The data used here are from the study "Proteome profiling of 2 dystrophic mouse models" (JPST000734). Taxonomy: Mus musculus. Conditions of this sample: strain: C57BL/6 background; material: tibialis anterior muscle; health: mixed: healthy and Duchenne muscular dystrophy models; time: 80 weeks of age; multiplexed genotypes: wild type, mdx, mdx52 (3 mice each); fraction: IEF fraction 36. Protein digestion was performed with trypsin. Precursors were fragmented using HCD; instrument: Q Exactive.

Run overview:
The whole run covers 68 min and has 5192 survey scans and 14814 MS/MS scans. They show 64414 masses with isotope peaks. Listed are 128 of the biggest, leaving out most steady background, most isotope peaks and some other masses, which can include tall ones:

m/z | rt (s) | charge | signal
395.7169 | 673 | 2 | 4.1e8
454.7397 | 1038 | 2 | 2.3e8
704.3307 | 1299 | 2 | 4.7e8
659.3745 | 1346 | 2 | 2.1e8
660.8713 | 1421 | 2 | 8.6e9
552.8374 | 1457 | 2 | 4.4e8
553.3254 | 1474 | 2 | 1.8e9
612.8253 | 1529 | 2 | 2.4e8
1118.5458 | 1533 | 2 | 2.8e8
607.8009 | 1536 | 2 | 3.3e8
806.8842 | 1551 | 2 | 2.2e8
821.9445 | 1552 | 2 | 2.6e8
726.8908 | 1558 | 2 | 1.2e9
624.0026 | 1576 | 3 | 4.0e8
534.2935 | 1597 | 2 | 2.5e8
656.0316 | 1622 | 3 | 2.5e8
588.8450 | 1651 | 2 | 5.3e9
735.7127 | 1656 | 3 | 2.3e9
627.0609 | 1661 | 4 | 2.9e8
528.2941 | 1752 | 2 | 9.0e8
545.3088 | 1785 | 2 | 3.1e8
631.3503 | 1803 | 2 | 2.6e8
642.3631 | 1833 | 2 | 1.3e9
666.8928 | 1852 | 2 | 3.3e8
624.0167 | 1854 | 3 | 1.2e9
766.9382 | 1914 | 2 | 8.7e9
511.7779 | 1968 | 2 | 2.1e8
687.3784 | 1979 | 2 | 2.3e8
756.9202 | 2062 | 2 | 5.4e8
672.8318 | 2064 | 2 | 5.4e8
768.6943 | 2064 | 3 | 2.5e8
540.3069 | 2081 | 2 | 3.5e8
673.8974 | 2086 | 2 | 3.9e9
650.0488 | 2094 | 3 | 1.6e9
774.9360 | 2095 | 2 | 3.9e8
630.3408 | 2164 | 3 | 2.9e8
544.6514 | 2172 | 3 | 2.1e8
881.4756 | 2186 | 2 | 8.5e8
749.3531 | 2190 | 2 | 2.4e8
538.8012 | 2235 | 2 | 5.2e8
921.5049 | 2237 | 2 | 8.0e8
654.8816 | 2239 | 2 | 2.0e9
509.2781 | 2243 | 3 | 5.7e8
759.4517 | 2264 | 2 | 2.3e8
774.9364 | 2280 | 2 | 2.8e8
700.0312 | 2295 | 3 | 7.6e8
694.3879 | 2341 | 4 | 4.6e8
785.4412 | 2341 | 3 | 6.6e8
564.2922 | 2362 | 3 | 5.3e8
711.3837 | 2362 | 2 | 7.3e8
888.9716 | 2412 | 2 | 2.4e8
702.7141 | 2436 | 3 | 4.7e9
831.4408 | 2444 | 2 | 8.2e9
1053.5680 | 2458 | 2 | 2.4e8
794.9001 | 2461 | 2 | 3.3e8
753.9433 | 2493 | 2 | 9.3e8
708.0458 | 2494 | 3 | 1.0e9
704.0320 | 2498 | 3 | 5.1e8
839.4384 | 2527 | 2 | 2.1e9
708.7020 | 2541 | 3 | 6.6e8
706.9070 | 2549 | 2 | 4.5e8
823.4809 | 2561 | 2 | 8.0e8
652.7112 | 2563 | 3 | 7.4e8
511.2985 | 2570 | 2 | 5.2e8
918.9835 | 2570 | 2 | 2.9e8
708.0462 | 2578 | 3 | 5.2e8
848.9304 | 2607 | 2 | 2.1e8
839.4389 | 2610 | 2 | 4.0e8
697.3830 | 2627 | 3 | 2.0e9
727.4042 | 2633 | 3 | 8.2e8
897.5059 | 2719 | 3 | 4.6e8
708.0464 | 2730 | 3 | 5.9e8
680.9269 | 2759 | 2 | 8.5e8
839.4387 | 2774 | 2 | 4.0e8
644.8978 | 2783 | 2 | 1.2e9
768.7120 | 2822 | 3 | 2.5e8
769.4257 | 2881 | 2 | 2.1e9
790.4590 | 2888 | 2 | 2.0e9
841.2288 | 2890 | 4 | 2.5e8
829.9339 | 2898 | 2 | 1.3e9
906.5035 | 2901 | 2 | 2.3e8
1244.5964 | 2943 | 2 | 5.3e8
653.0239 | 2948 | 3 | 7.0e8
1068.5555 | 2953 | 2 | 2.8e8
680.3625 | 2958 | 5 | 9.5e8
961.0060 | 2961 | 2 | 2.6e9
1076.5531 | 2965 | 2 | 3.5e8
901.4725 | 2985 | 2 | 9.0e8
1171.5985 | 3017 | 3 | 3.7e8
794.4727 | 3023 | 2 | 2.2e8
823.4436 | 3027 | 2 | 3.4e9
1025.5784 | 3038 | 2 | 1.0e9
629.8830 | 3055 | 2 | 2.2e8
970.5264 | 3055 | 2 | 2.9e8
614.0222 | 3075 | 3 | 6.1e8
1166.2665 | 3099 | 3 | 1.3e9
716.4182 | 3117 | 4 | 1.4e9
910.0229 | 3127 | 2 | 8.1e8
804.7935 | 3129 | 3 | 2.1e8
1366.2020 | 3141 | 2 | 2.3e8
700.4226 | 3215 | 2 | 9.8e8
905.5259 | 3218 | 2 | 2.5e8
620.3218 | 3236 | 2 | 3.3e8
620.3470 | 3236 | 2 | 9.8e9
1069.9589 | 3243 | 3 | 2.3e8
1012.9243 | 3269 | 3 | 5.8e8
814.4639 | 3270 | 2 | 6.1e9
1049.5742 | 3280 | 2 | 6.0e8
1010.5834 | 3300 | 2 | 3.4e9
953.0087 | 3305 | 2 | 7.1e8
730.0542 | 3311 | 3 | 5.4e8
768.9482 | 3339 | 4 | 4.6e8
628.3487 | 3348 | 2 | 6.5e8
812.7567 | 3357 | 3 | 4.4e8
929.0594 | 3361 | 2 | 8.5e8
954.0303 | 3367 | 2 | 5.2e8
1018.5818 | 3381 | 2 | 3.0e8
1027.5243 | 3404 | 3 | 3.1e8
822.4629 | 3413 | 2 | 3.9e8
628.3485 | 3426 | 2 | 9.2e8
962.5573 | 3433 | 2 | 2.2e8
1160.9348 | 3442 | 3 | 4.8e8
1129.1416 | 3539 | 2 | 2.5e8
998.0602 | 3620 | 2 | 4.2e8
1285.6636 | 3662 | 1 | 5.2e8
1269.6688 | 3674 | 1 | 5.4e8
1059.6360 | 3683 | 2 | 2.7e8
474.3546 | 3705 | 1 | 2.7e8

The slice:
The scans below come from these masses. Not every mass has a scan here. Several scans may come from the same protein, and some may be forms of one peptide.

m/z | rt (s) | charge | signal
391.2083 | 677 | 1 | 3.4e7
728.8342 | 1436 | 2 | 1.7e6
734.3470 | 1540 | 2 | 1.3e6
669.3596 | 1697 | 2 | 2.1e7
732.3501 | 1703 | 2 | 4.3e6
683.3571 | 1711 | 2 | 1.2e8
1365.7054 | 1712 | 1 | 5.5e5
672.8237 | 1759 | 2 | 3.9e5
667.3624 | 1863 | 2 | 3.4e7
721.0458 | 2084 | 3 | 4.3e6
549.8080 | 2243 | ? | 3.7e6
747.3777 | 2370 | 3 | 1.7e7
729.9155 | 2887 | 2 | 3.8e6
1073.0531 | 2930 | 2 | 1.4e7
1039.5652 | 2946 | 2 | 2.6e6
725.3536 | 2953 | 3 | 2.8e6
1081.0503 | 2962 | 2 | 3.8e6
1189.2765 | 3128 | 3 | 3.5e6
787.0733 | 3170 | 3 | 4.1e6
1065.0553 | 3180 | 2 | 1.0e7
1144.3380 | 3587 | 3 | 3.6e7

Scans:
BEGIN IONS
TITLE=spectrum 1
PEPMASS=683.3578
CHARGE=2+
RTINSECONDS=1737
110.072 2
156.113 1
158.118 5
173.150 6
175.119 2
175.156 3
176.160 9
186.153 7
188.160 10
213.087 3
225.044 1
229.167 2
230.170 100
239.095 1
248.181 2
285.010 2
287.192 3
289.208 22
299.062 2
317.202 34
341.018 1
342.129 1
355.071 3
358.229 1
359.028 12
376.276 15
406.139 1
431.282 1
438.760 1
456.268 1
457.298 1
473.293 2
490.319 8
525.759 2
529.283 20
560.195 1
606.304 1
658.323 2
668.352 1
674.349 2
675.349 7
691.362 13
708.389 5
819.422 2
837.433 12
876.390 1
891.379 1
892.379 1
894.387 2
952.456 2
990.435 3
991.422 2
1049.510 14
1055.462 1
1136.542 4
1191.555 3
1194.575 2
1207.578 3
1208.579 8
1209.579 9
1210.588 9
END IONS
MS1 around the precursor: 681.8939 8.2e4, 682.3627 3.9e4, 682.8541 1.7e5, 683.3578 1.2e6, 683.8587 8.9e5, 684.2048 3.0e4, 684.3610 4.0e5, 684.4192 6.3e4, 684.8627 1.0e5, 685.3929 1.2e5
Peaks accounted for:
230.170: intact tag
317.202: b(1)
289.208: a(1)
529.283: b(3)
376.276: y(1)
1049.510: y(6)
691.362: y(3)-NH3
837.433: y(4)
490.319: y(2)
708.389: y(3)
990.435: b(6)
658.323: b(4)
952.456: y(5)
819.422: y(4)-H2O
674.349: prec-H2O 2+
473.293: y(2)-NH3
876.390: b(5)
342.129: int PDE
560.195: int PDEW(+31.99)
Proposed sequence: (+229.16)-SPDEW(+31.99)NK(+229.16)
Probability correct: 0.90

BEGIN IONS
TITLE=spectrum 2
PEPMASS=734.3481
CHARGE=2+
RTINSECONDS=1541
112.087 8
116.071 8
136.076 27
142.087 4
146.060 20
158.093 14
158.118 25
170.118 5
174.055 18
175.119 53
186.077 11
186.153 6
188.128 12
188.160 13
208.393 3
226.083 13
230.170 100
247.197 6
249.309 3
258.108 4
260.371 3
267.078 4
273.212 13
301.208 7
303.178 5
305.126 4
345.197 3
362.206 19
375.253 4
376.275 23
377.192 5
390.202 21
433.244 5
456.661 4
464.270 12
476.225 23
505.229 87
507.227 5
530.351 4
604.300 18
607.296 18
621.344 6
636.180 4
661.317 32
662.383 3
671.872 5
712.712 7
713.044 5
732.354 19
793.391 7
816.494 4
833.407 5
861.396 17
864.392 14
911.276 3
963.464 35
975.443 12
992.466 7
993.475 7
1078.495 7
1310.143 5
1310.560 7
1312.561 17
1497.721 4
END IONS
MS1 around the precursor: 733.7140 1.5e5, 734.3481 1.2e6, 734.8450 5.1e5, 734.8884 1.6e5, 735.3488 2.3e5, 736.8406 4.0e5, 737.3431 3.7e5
Peaks accounted for:
230.170: intact tag
505.229: b(2)
175.119: y(1)
963.464: y(8)
661.317: b(4)
476.225: y(3)-NH3
390.202: b(1)
362.206: a(1)
732.354: b(5)
607.296: y(4)
604.300: b(3)
861.396: b(6)
158.093: y(1)-NH3
864.392: y(7)
975.443: b(7)
112.087: imm. R-NH3
1078.495: y(9)
303.178: y(2)
833.407: a(6)
305.126: int NW(+3.99)
258.108: int GAE
Proposed sequence: (+229.16)-C(+57.02)DVGAENW(+3.99)QR
Probability correct: 0.90

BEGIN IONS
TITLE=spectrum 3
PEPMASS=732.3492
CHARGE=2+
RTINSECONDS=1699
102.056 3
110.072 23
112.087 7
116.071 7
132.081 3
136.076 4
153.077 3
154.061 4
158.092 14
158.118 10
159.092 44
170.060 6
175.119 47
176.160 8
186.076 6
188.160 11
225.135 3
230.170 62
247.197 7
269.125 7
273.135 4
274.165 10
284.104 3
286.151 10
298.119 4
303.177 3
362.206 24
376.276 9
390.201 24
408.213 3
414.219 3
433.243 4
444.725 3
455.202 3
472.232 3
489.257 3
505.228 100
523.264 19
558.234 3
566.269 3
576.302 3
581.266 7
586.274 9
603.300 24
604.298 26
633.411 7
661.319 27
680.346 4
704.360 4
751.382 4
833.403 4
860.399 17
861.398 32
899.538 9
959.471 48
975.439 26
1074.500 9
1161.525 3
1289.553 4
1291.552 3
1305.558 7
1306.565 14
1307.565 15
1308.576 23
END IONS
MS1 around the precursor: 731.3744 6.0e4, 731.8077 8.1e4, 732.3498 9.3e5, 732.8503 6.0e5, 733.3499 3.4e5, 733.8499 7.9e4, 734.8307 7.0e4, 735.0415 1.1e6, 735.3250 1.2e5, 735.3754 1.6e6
Against scan 2, this peptide measures about 4.00 Da lighter. Recurring here: scan 2's b(1), b(2), b(3), b(4), b(6), b(7), y(1) and y(2). Moved by the same mass: scan 2's y(4) to 603.300, y(7) to 860.399, y(8) to 959.471, y(9) to 1074.500.
Peaks accounted for:
505.228: b(2)
230.170: intact tag
959.471: y(8)
175.119: y(1)
159.092: imm. W
861.398: b(6)
661.319: b(4)
604.298: b(3)
975.439: b(7)
603.300: y(4)
362.206: a(1)
390.201: b(1)
860.399: y(7)
158.092: y(1)-NH3
286.151: y(2)-NH3
586.274: y(4)-NH3
1074.500: y(9)
112.087: imm. R-NH3
833.403: a(6)
489.257: y(3)
576.302: a(3)
558.234: int ENWQ
102.056: imm. E
303.177: y(2)
1161.525: b(8)
472.232: y(3)-NH3
Proposed sequence: (+229.16)-C(+57.02)DVGAENWQR
Probability correct: 0.99

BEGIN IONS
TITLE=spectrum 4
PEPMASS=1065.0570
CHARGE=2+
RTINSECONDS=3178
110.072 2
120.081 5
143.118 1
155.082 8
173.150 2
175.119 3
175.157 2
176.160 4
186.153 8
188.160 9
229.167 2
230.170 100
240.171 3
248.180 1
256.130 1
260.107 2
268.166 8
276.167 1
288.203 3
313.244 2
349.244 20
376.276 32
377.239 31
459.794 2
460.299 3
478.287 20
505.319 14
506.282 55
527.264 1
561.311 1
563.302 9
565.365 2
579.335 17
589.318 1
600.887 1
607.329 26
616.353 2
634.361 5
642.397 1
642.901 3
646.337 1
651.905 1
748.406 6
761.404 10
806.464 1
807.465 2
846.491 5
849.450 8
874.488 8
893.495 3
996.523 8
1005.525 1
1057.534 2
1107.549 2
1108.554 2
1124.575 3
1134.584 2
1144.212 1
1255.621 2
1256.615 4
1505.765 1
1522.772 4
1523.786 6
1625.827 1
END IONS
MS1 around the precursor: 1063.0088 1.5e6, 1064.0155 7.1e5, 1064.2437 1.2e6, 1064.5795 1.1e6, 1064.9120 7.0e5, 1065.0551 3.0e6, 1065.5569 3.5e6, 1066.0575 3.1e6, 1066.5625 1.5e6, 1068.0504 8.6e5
Peaks accounted for:
230.170: intact tag
506.282: b(2)
376.276: y(1)
377.239: b(1)
607.329: b(3)
478.287: a(2)
349.244: a(1)
579.335: a(3)
505.319: y(2)
761.404: b(5)
849.450: y(5)
874.488: b(6)
155.082: int PG
268.166: int PGI
996.523: y(6)
748.406: y(4)
1523.786: y(11) isotope
634.361: y(3)
846.491: a(6)
120.081: imm. F
1522.772: y(11)
1124.575: y(7)
1108.554: y(7)-NH3 isotope
1255.621: y(8)
616.353: y(3)-H2O
1107.549: y(7)-NH3
260.107: int MQ
256.130: int TPG
1005.525: b(7)
1505.765: y(11)-NH3
589.318: b(3)-H2O
527.264: int PGIMQ
Proposed sequence: (+229.16)-FETPGIMQFTNEEK(+229.16)
Probability correct: 0.99

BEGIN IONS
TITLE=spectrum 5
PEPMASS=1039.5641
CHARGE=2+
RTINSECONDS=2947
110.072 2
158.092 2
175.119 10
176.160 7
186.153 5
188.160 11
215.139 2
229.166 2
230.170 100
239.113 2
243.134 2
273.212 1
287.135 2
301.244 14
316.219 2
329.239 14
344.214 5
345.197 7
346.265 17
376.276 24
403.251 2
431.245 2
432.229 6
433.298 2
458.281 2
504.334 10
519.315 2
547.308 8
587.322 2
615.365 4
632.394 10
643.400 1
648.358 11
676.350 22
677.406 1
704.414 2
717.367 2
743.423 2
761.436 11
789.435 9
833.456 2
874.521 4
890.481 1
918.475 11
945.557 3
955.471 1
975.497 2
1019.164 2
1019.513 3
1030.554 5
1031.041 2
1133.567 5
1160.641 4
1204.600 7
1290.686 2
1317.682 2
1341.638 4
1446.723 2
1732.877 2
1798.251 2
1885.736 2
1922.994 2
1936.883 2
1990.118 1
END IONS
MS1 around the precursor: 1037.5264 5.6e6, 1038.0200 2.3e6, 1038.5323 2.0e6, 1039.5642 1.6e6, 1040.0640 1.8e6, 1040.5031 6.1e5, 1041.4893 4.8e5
Peaks accounted for:
230.170: intact tag
376.276: y(1)
676.350: b(3)
301.244: a(1)
329.239: b(1)
918.475: b(5)
648.358: a(3)
761.436: y(4)
632.394: y(3)
504.334: y(2)
789.435: b(4)
547.308: b(2)
1204.600: b(8)
1133.567: b(7)
1030.554: prec-H2O 2+
1160.641: y(8)
874.521: y(5)
615.365: y(3)-NH3
945.557: y(6)
1031.041: prec-NH3 2+
1317.682: b(9)
519.315: a(2)
1446.723: b(10)
743.423: y(4)-H2O
215.139: int EL-CO
243.134: int EL
287.135: int TNA
890.481: a(5)
Proposed sequence: (+229.16)-VW(+31.99)ELETNALEQQK(+229.16)
Probability correct: 0.90

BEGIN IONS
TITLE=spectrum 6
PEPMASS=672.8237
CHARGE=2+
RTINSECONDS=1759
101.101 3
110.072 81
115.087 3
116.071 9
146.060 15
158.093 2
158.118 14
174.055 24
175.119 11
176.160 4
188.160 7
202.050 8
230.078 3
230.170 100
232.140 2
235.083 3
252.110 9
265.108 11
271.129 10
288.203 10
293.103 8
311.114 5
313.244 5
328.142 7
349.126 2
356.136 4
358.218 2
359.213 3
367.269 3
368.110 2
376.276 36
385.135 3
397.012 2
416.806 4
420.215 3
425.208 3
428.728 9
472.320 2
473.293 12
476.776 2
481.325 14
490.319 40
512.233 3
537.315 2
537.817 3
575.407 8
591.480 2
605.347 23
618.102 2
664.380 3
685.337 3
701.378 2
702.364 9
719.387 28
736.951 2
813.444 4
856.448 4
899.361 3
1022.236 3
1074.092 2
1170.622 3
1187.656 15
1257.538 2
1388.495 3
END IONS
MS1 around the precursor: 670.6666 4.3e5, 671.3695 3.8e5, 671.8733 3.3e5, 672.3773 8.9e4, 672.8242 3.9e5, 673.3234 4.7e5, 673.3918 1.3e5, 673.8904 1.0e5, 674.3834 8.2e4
Peaks accounted for: none
Proposed sequence: no confident match

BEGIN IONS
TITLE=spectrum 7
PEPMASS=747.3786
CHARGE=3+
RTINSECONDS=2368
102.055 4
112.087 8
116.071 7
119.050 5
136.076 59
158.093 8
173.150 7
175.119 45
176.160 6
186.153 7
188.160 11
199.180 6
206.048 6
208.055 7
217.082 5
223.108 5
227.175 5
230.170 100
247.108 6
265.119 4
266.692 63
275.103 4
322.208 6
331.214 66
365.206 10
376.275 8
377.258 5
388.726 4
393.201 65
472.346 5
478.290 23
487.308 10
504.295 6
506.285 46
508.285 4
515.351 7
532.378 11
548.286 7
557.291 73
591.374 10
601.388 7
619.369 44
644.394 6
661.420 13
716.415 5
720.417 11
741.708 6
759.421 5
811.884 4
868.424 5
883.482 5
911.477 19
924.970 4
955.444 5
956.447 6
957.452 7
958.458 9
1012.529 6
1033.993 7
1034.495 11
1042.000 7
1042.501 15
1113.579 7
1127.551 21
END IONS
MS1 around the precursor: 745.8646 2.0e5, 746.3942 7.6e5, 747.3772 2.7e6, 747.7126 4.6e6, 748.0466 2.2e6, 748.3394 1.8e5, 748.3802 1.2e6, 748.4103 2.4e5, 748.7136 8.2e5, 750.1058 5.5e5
Peaks accounted for:
230.170: intact tag
557.291: y(7) 2+
331.214: y(3) 2+
393.201: b(1)
266.692: y(2) 2+
136.076: imm. Y
506.285: b(2)
175.119: y(1)
619.369: b(3)
478.290: a(2)
1127.551: b(7)
911.477: b(5)
661.420: y(3)
532.378: y(2)
591.374: a(3)
365.206: a(1)
487.308: int EK(+229.16)
158.093: y(1)-NH3
112.087: imm. R-NH3
1113.579: y(7)
515.351: y(2)-NH3
548.286: y(7)-H2O 2+
644.394: y(3)-NH3
1012.529: b(6)
199.180: int LL-CO
247.108: int YT-H2O
741.708: prec-NH3 3+
322.208: y(3)-H2O 2+
227.175: int LL
759.421: y(4)-NH3
217.082: int TD
883.482: a(5)
265.119: int YT
388.726: y(4) 2+
102.055: imm. E
Proposed sequence: (+229.16)-M(+31.99)LLEYTDSSYDEK(+229.16)R
Probability correct: 0.90

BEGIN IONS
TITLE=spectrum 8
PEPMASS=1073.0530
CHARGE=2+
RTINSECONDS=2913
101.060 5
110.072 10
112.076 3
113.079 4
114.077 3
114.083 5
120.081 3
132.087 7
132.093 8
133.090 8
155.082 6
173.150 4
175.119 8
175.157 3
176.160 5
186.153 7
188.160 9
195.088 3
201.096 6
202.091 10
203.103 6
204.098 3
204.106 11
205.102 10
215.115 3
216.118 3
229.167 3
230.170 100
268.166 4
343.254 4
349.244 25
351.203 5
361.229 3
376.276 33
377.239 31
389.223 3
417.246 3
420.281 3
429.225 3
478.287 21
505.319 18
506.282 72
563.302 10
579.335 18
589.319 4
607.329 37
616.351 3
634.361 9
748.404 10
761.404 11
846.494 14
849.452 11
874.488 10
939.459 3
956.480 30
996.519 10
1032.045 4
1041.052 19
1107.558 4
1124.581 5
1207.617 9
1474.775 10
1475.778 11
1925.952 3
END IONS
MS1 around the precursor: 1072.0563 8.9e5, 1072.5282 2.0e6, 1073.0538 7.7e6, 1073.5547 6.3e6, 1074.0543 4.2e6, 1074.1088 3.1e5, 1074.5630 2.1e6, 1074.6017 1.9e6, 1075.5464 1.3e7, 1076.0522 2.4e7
Against scan 4, this peptide measures about 15.99 Da heavier. Shared peaks include that scan's b(6), y(1), y(2), y(3), y(4), y(5), y(6) and y(7).
Peaks accounted for:
230.170: intact tag
506.282: b(2)
607.329: b(3)
376.276: y(1)
377.239: b(1)
349.244: a(1)
478.287: a(2)
1041.052: prec-CH4SO 2+
579.335: a(3)
505.319: y(2)
846.494: a(6)
761.404: b(5)
849.452: y(5)
1475.778: y(11)-CH4SO isotope
1474.775: y(11)-CH4SO
748.404: y(4)
874.488: b(6)
996.519: y(6)
634.361: y(3)
1207.617: y(8)-CH4SO
155.082: int PG
1124.581: y(7)
268.166: int PGI
1107.558: y(7)-NH3
589.319: b(3)-H2O
120.081: imm. F
616.351: y(3)-H2O
Proposed sequence: (+229.16)-FETPGIM(+15.99)QFTNEEK(+229.16)
Probability correct: 0.99

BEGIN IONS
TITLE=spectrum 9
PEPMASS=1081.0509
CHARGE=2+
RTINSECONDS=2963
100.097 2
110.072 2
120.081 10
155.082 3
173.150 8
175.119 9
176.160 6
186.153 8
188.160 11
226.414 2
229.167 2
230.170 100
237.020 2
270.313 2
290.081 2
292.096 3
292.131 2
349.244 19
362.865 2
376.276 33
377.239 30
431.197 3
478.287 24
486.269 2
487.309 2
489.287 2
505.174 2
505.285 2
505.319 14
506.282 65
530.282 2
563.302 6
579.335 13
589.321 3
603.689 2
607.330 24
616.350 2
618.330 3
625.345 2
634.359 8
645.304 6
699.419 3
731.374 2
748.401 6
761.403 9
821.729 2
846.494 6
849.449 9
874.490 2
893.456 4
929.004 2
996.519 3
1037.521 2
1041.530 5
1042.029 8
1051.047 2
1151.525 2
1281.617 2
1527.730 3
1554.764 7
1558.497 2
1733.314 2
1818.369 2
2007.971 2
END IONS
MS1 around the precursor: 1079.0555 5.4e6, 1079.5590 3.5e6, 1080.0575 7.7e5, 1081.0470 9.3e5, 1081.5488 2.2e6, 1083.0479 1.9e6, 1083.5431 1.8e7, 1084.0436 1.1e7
Relative to scan 4, this peptide measures about 31.99 Da heavier. The peaks in common include that scan's b(5), b(6), y(1), y(2), y(3), y(4), y(5) and y(6). Moved by the same mass: that scan's b(7) to 1037.521, y(11) to 1554.764.
Peaks accounted for:
230.170: intact tag
506.282: b(2)
376.276: y(1)
377.239: b(1)
478.287: a(2)
607.330: b(3)
349.244: a(1)
505.319: y(2)
579.335: a(3)
120.081: imm. F
761.403: b(5)
849.449: y(5)
634.359: y(3)
1554.764: y(11)
846.494: a(6)
748.401: y(4)
155.082: int PG
431.197: int PGIM(+31.99)
292.096: int M(+31.99)Q
996.519: y(6)
589.321: b(3)-H2O
1527.730: b(11)
874.490: b(6)
487.309: y(2)-H2O
616.350: y(3)-H2O
1037.521: b(7)
731.374: y(4)-NH3
Proposed sequence: (+229.16)-FETPGIM(+31.99)QFTNEEK(+229.16)
Probability correct: 0.90

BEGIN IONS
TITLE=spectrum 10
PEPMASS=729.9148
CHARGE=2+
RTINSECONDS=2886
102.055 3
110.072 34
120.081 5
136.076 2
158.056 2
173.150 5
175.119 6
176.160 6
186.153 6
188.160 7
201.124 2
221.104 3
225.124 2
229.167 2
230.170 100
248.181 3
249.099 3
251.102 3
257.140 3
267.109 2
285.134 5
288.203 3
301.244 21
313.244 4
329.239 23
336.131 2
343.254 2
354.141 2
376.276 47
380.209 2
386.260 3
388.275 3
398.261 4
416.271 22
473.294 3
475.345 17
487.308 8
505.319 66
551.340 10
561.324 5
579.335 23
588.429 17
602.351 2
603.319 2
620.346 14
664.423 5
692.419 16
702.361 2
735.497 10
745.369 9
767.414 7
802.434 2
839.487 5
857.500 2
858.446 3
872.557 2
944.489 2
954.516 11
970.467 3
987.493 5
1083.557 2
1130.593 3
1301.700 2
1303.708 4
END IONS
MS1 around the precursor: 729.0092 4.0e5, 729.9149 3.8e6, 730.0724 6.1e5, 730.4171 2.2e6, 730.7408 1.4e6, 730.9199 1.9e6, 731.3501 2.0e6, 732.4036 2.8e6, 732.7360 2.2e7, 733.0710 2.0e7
Peaks accounted for:
230.170: intact tag
505.319: y(2)
376.276: y(1)
579.335: b(3)
329.239: b(1)
416.271: b(2)
301.244: a(1)
692.419: b(4)
620.346: y(3)
954.516: b(6)
551.340: a(3)
487.308: y(2)-H2O
767.414: y(4)
561.324: b(3)-H2O
839.487: b(5)
664.423: a(4)
120.081: imm. F
398.261: b(2)-H2O
102.055: imm. E
388.275: a(2)
1130.593: y(7)
251.102: int SY
603.319: y(3)-NH3
1083.557: b(7)
136.076: imm. Y
Proposed sequence: (+229.16)-VSYIFN(+0.98)EK(+229.16)
Probability correct: 0.99

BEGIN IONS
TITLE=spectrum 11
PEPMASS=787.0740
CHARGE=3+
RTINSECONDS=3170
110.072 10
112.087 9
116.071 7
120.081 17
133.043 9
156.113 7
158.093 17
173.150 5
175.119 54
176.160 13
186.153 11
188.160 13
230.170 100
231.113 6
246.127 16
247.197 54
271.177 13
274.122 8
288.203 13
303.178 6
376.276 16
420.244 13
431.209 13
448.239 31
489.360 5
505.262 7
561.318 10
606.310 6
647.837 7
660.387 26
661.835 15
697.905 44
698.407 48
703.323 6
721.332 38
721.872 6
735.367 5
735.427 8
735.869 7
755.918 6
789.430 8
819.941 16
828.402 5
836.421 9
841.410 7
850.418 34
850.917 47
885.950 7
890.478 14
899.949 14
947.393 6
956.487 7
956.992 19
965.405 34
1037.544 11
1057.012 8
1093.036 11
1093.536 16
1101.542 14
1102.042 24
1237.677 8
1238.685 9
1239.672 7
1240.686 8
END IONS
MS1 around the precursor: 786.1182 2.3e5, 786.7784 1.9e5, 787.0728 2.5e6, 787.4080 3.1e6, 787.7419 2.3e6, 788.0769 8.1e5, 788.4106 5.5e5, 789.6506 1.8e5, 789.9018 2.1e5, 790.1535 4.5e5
Peaks accounted for:
230.170: intact tag
175.119: y(1)
698.407: y(9) 2+ isotope
850.917: b(10) 2+ isotope
697.905: y(9) 2+
721.332: b(4)
965.405: b(6)
850.418: b(10) 2+
448.239: b(1)
660.387: y(5)
120.081: imm. F
158.093: y(1)-NH3
819.941: y(11) 2+
246.127: int LC(+57.02)-CO
661.835: b(7) 2+
899.949: b(11) 2+
890.478: y(7)
420.244: a(1)
431.209: y(3)-NH3
271.177: y(2)-NH3
288.203: y(2)
1037.544: y(8)
561.318: y(4)
112.087: imm. R-NH3
133.043: imm. C(cam)
789.430: y(6)
735.427: int K(+229.16)FTE
274.122: int LC(+57.02)
841.410: b(10)-H2O 2+
956.487: b(12) 2+
505.262: b(2)
735.869: b(8) 2+ isotope
606.310: b(3)
947.393: b(6)-H2O
703.323: b(4)-H2O
735.367: b(8) 2+
Proposed sequence: (+229.16)-W(+31.99)GTDEDK(+229.16)FTEVLC(+57.02)LR
Probability correct: 0.90

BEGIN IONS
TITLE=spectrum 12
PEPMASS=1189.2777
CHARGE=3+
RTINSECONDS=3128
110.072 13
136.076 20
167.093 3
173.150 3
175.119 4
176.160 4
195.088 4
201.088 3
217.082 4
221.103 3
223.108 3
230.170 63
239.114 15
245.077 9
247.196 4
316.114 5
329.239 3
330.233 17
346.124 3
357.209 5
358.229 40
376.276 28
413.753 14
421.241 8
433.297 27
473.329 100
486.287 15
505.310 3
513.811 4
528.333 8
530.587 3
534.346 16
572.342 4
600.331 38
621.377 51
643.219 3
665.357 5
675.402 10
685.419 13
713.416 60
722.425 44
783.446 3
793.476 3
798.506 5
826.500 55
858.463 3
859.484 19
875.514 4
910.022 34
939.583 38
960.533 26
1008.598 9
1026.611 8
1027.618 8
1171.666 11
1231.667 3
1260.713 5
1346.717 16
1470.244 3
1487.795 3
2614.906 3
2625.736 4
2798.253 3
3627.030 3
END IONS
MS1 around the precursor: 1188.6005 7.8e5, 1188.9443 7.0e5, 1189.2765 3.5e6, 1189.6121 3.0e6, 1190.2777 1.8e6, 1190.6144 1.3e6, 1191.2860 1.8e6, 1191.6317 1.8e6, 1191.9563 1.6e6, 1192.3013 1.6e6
Peaks accounted for:
230.170: intact tag
713.416: b(4)
826.500: b(5)
621.377: y(4)
722.425: y(5)
358.229: b(1)
600.331: b(3)
939.583: b(6)
376.276: y(1)
433.297: y(2)
960.533: y(7)
136.076: imm. Y
859.484: y(6)
330.233: a(1)
534.346: y(3)
486.287: b(2)
239.114: int TH
685.419: a(4)
110.072: imm. H
1171.666: b(8)-H2O
245.077: int ED
1008.598: b(7)-H2O
1027.618: b(7) isotope
1026.611: b(7)
421.241: y(6)-H2O 2+
316.114: int AED
798.506: a(5)
1260.713: b(9)
572.342: a(3)
217.082: int TD
221.103: int TH-H2O
201.088: int AE
346.124: int DET
858.463: y(15) 2+
1487.795: y(13)
Proposed sequence: (+229.16)-QQNLILSYAEDETDVEGTVNGVTHTSTGK(+229.16) picked at isotope +1
Probability correct: 0.99

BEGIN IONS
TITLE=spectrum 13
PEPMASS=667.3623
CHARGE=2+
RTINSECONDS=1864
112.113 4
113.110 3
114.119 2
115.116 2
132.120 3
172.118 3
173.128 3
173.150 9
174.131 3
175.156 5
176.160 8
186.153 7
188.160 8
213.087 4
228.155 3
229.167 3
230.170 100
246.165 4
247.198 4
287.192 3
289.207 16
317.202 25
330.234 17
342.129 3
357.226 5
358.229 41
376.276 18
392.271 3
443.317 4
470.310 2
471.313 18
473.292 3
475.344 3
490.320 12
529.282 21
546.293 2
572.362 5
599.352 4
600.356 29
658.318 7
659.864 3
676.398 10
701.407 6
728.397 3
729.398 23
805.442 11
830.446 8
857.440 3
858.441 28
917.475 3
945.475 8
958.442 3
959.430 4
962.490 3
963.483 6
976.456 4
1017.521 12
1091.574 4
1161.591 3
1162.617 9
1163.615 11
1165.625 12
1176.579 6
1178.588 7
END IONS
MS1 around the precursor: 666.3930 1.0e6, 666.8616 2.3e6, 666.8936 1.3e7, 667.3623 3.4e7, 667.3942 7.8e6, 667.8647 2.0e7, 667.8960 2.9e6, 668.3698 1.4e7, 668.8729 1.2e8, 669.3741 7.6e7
Against scan 1, the neutral mass is about 31.99 Da lighter. Recurring here: that scan's b(1), b(3), b(4), y(1) and y(2). Moved by the same mass: that scan's b(6) to 958.442, y(3) to 676.398, y(4) to 805.442, y(6) to 1017.521.
Peaks accounted for:
230.170: intact tag
317.202: b(1)
529.282: b(3)
376.276: y(1)
289.207: a(1)
1017.521: y(6)
490.320: y(2)
805.442: y(4)
676.398: y(3)
658.318: b(4)
342.129: int PDE
958.442: b(6)
473.292: y(2)-NH3
Proposed sequence: (+229.16)-SPDEWNK(+229.16)
Probability correct: 0.95

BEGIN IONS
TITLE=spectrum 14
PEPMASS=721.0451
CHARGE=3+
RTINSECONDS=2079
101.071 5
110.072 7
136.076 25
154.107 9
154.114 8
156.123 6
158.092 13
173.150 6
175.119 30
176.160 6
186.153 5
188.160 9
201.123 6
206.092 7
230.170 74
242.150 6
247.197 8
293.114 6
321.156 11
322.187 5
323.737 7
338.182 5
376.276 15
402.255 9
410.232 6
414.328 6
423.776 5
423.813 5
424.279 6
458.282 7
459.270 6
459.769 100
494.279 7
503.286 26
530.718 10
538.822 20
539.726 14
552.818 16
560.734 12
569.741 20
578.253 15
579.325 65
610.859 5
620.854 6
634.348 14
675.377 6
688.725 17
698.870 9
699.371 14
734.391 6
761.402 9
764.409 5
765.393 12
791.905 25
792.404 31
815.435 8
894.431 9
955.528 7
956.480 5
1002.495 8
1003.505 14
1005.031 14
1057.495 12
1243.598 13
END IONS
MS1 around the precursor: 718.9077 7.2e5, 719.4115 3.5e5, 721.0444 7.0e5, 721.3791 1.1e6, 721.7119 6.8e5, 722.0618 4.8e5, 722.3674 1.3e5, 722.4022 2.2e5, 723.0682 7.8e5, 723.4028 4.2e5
Peaks accounted for:
459.769: b(4) 2+
230.170: intact tag
579.325: y(4)
792.404: b(10) 2+ isotope
175.119: y(1)
503.286: b(5) 2+
136.076: imm. Y
791.905: b(10) 2+
552.818: b(6) 2+
634.348: b(7) 2+
699.371: b(8) 2+ isotope
158.092: y(1)-NH3
1243.598: y(10)
765.393: y(6)
1057.495: y(8)
321.156: y(2)-NH3
402.255: b(3) 2+
894.431: y(7)
698.870: b(8) 2+
494.279: b(5)-H2O 2+
242.150: int LQ
734.391: b(9) 2+
293.114: int YE
338.182: y(2)
101.071: imm. Q
Proposed sequence: (+229.16)-SK(+229.16)EDSVYEADLQYR
Probability correct: 0.99

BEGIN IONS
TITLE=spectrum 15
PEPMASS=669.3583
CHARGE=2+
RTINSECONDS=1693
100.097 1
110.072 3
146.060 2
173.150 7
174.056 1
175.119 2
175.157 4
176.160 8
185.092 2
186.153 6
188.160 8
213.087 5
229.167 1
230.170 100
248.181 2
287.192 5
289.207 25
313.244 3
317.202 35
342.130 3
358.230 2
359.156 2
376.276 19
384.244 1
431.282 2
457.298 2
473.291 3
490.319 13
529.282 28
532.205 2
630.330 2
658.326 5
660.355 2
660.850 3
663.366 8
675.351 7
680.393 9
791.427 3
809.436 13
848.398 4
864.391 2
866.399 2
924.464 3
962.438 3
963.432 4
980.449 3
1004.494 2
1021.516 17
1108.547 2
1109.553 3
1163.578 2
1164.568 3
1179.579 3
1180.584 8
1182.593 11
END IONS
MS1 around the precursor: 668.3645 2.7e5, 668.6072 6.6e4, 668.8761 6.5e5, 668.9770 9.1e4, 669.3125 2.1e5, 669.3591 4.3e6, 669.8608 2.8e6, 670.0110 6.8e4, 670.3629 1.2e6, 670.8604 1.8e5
Relative to scan 13, the neutral mass is about 3.99 Da heavier. Shared peaks include scan 13's b(1), b(3), b(4), y(1) and y(2). Shifted by that mass: that scan's b(6) to 962.438, y(3) to 680.393, y(4) to 809.436, y(6) to 1021.516.
Peaks accounted for:
230.170: intact tag
317.202: b(1)
529.282: b(3)
289.207: a(1)
376.276: y(1)
1021.516: y(6)
490.319: y(2)
809.436: y(4)
680.393: y(3)
663.366: y(3)-NH3
658.326: b(4)
213.087: int PD
848.398: b(5)
660.850: prec-NH3 2+
791.427: y(4)-H2O
962.438: b(6)
473.291: y(2)-NH3
924.464: y(5)
342.130: int PDE
660.355: prec-H2O 2+
532.205: int PDEW(+3.99)
630.330: a(4)
185.092: int PD-CO
1004.494: y(6)-NH3
Proposed sequence: (+229.16)-SPDEW(+3.99)NK(+229.16)
Probability correct: 0.90

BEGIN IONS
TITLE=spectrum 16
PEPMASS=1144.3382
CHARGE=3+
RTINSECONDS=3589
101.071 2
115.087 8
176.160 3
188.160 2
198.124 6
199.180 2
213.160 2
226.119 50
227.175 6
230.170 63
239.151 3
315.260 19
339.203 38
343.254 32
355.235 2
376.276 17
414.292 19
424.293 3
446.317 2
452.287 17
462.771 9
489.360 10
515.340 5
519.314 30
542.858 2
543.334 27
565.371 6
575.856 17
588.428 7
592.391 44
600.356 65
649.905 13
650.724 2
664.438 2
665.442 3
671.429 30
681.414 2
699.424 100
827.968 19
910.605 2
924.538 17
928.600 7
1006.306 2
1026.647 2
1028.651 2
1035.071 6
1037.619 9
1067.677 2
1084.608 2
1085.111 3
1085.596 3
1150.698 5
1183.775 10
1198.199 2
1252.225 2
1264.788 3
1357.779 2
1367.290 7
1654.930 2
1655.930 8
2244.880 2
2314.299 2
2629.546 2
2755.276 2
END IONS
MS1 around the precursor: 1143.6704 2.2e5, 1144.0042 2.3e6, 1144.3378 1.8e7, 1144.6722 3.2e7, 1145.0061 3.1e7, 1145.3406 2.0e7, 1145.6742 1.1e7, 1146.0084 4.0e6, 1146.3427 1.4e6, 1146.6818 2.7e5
Peaks accounted for:
699.424: b(5)
600.356: b(4)
230.170: intact tag
226.119: int PQ
592.391: y(9) 2+
339.203: int PQL
343.254: b(1)
671.429: a(5)
543.334: b(3)
315.260: a(1)
827.968: y(14) 2+
414.292: b(2)
924.538: b(7)
376.276: y(1)
452.287: int PQLL
649.905: y(10) 2+
489.360: y(2)
1183.775: y(9)
1037.619: b(8)
588.428: y(3)
928.600: y(7)
565.371: int PQLLI
227.175: int LL
198.124: int PQ-CO
1035.071: y(18) 2+
1150.698: b(9)
515.340: a(3)
1085.111: y(19) 2+ isotope
1654.930: y(14)
1357.779: y(24)-H2O 2+
101.071: imm. Q
355.235: int QLL
542.858: y(8) 2+
664.438: int PQLLIV
199.180: int LL-CO
1084.608: y(19) 2+
1067.677: y(8)-NH3
681.414: b(5)-H2O
213.160: int IV
Proposed sequence: (+229.16)-IAEGVPQLLIVLTAEPSGDDVRGPSVVLK(+229.16)
Probability correct: 0.99

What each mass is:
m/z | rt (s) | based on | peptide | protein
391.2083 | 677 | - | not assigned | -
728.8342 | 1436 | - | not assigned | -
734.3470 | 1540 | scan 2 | (+229.16)-C(+57.02)DVGAENW(+3.99)QR | Myom1
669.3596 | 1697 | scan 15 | (+229.16)-SPDEW(+3.99)NK(+229.16) | Ampd1
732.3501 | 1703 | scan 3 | (+229.16)-C(+57.02)DVGAENWQR | Myom1
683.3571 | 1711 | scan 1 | (+229.16)-SPDEW(+31.99)NK(+229.16) | Ampd1
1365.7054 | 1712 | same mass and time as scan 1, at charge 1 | (+229.16)-SPDEW(+31.99)NK(+229.16) | Ampd1
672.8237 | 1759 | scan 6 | not assigned | -
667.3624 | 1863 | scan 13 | (+229.16)-SPDEWNK(+229.16) | Ampd1
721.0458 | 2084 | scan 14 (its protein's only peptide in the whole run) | (+229.16)-SK(+229.16)EDSVYEADLQYR | Itga1 (rests on one peptide)
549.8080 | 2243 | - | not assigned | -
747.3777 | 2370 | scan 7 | (+229.16)-M(+31.99)LLEYTDSSYDEK(+229.16)R | Gstm1
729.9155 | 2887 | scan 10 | (+229.16)-VSYIFN(+0.98)EK(+229.16) | Myom1
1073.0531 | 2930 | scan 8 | (+229.16)-FETPGIM(+15.99)QFTNEEK(+229.16) | Ogdh
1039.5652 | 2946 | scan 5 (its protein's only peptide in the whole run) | (+229.16)-VW(+31.99)ELETNALEQQK(+229.16) | Myo18b (rests on one peptide)
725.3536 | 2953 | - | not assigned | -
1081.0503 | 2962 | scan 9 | (+229.16)-FETPGIM(+31.99)QFTNEEK(+229.16) | Ogdh
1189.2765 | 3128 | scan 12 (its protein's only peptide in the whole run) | (+229.16)-QQNLILSYAEDETDVEGTVNGVTHTSTGK(+229.16) picked at isotope +1 | a variant or close relative of Dnaja3 (rests on one peptide)
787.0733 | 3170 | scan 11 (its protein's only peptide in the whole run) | (+229.16)-W(+31.99)GTDEDK(+229.16)FTEVLC(+57.02)LR | Anxa3 (rests on one peptide)
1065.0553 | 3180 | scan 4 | (+229.16)-FETPGIMQFTNEEK(+229.16) | Ogdh
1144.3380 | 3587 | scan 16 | (+229.16)-IAEGVPQLLIVLTAEPSGDDVRGPSVVLK(+229.16) | Col6a3

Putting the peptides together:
- Scans 2, 3 and 10: 2 peptides of Myomesin-1 (Myom1, Q62234). These scans cover residues 656-665 and 1257-1264 of its 1667 residues.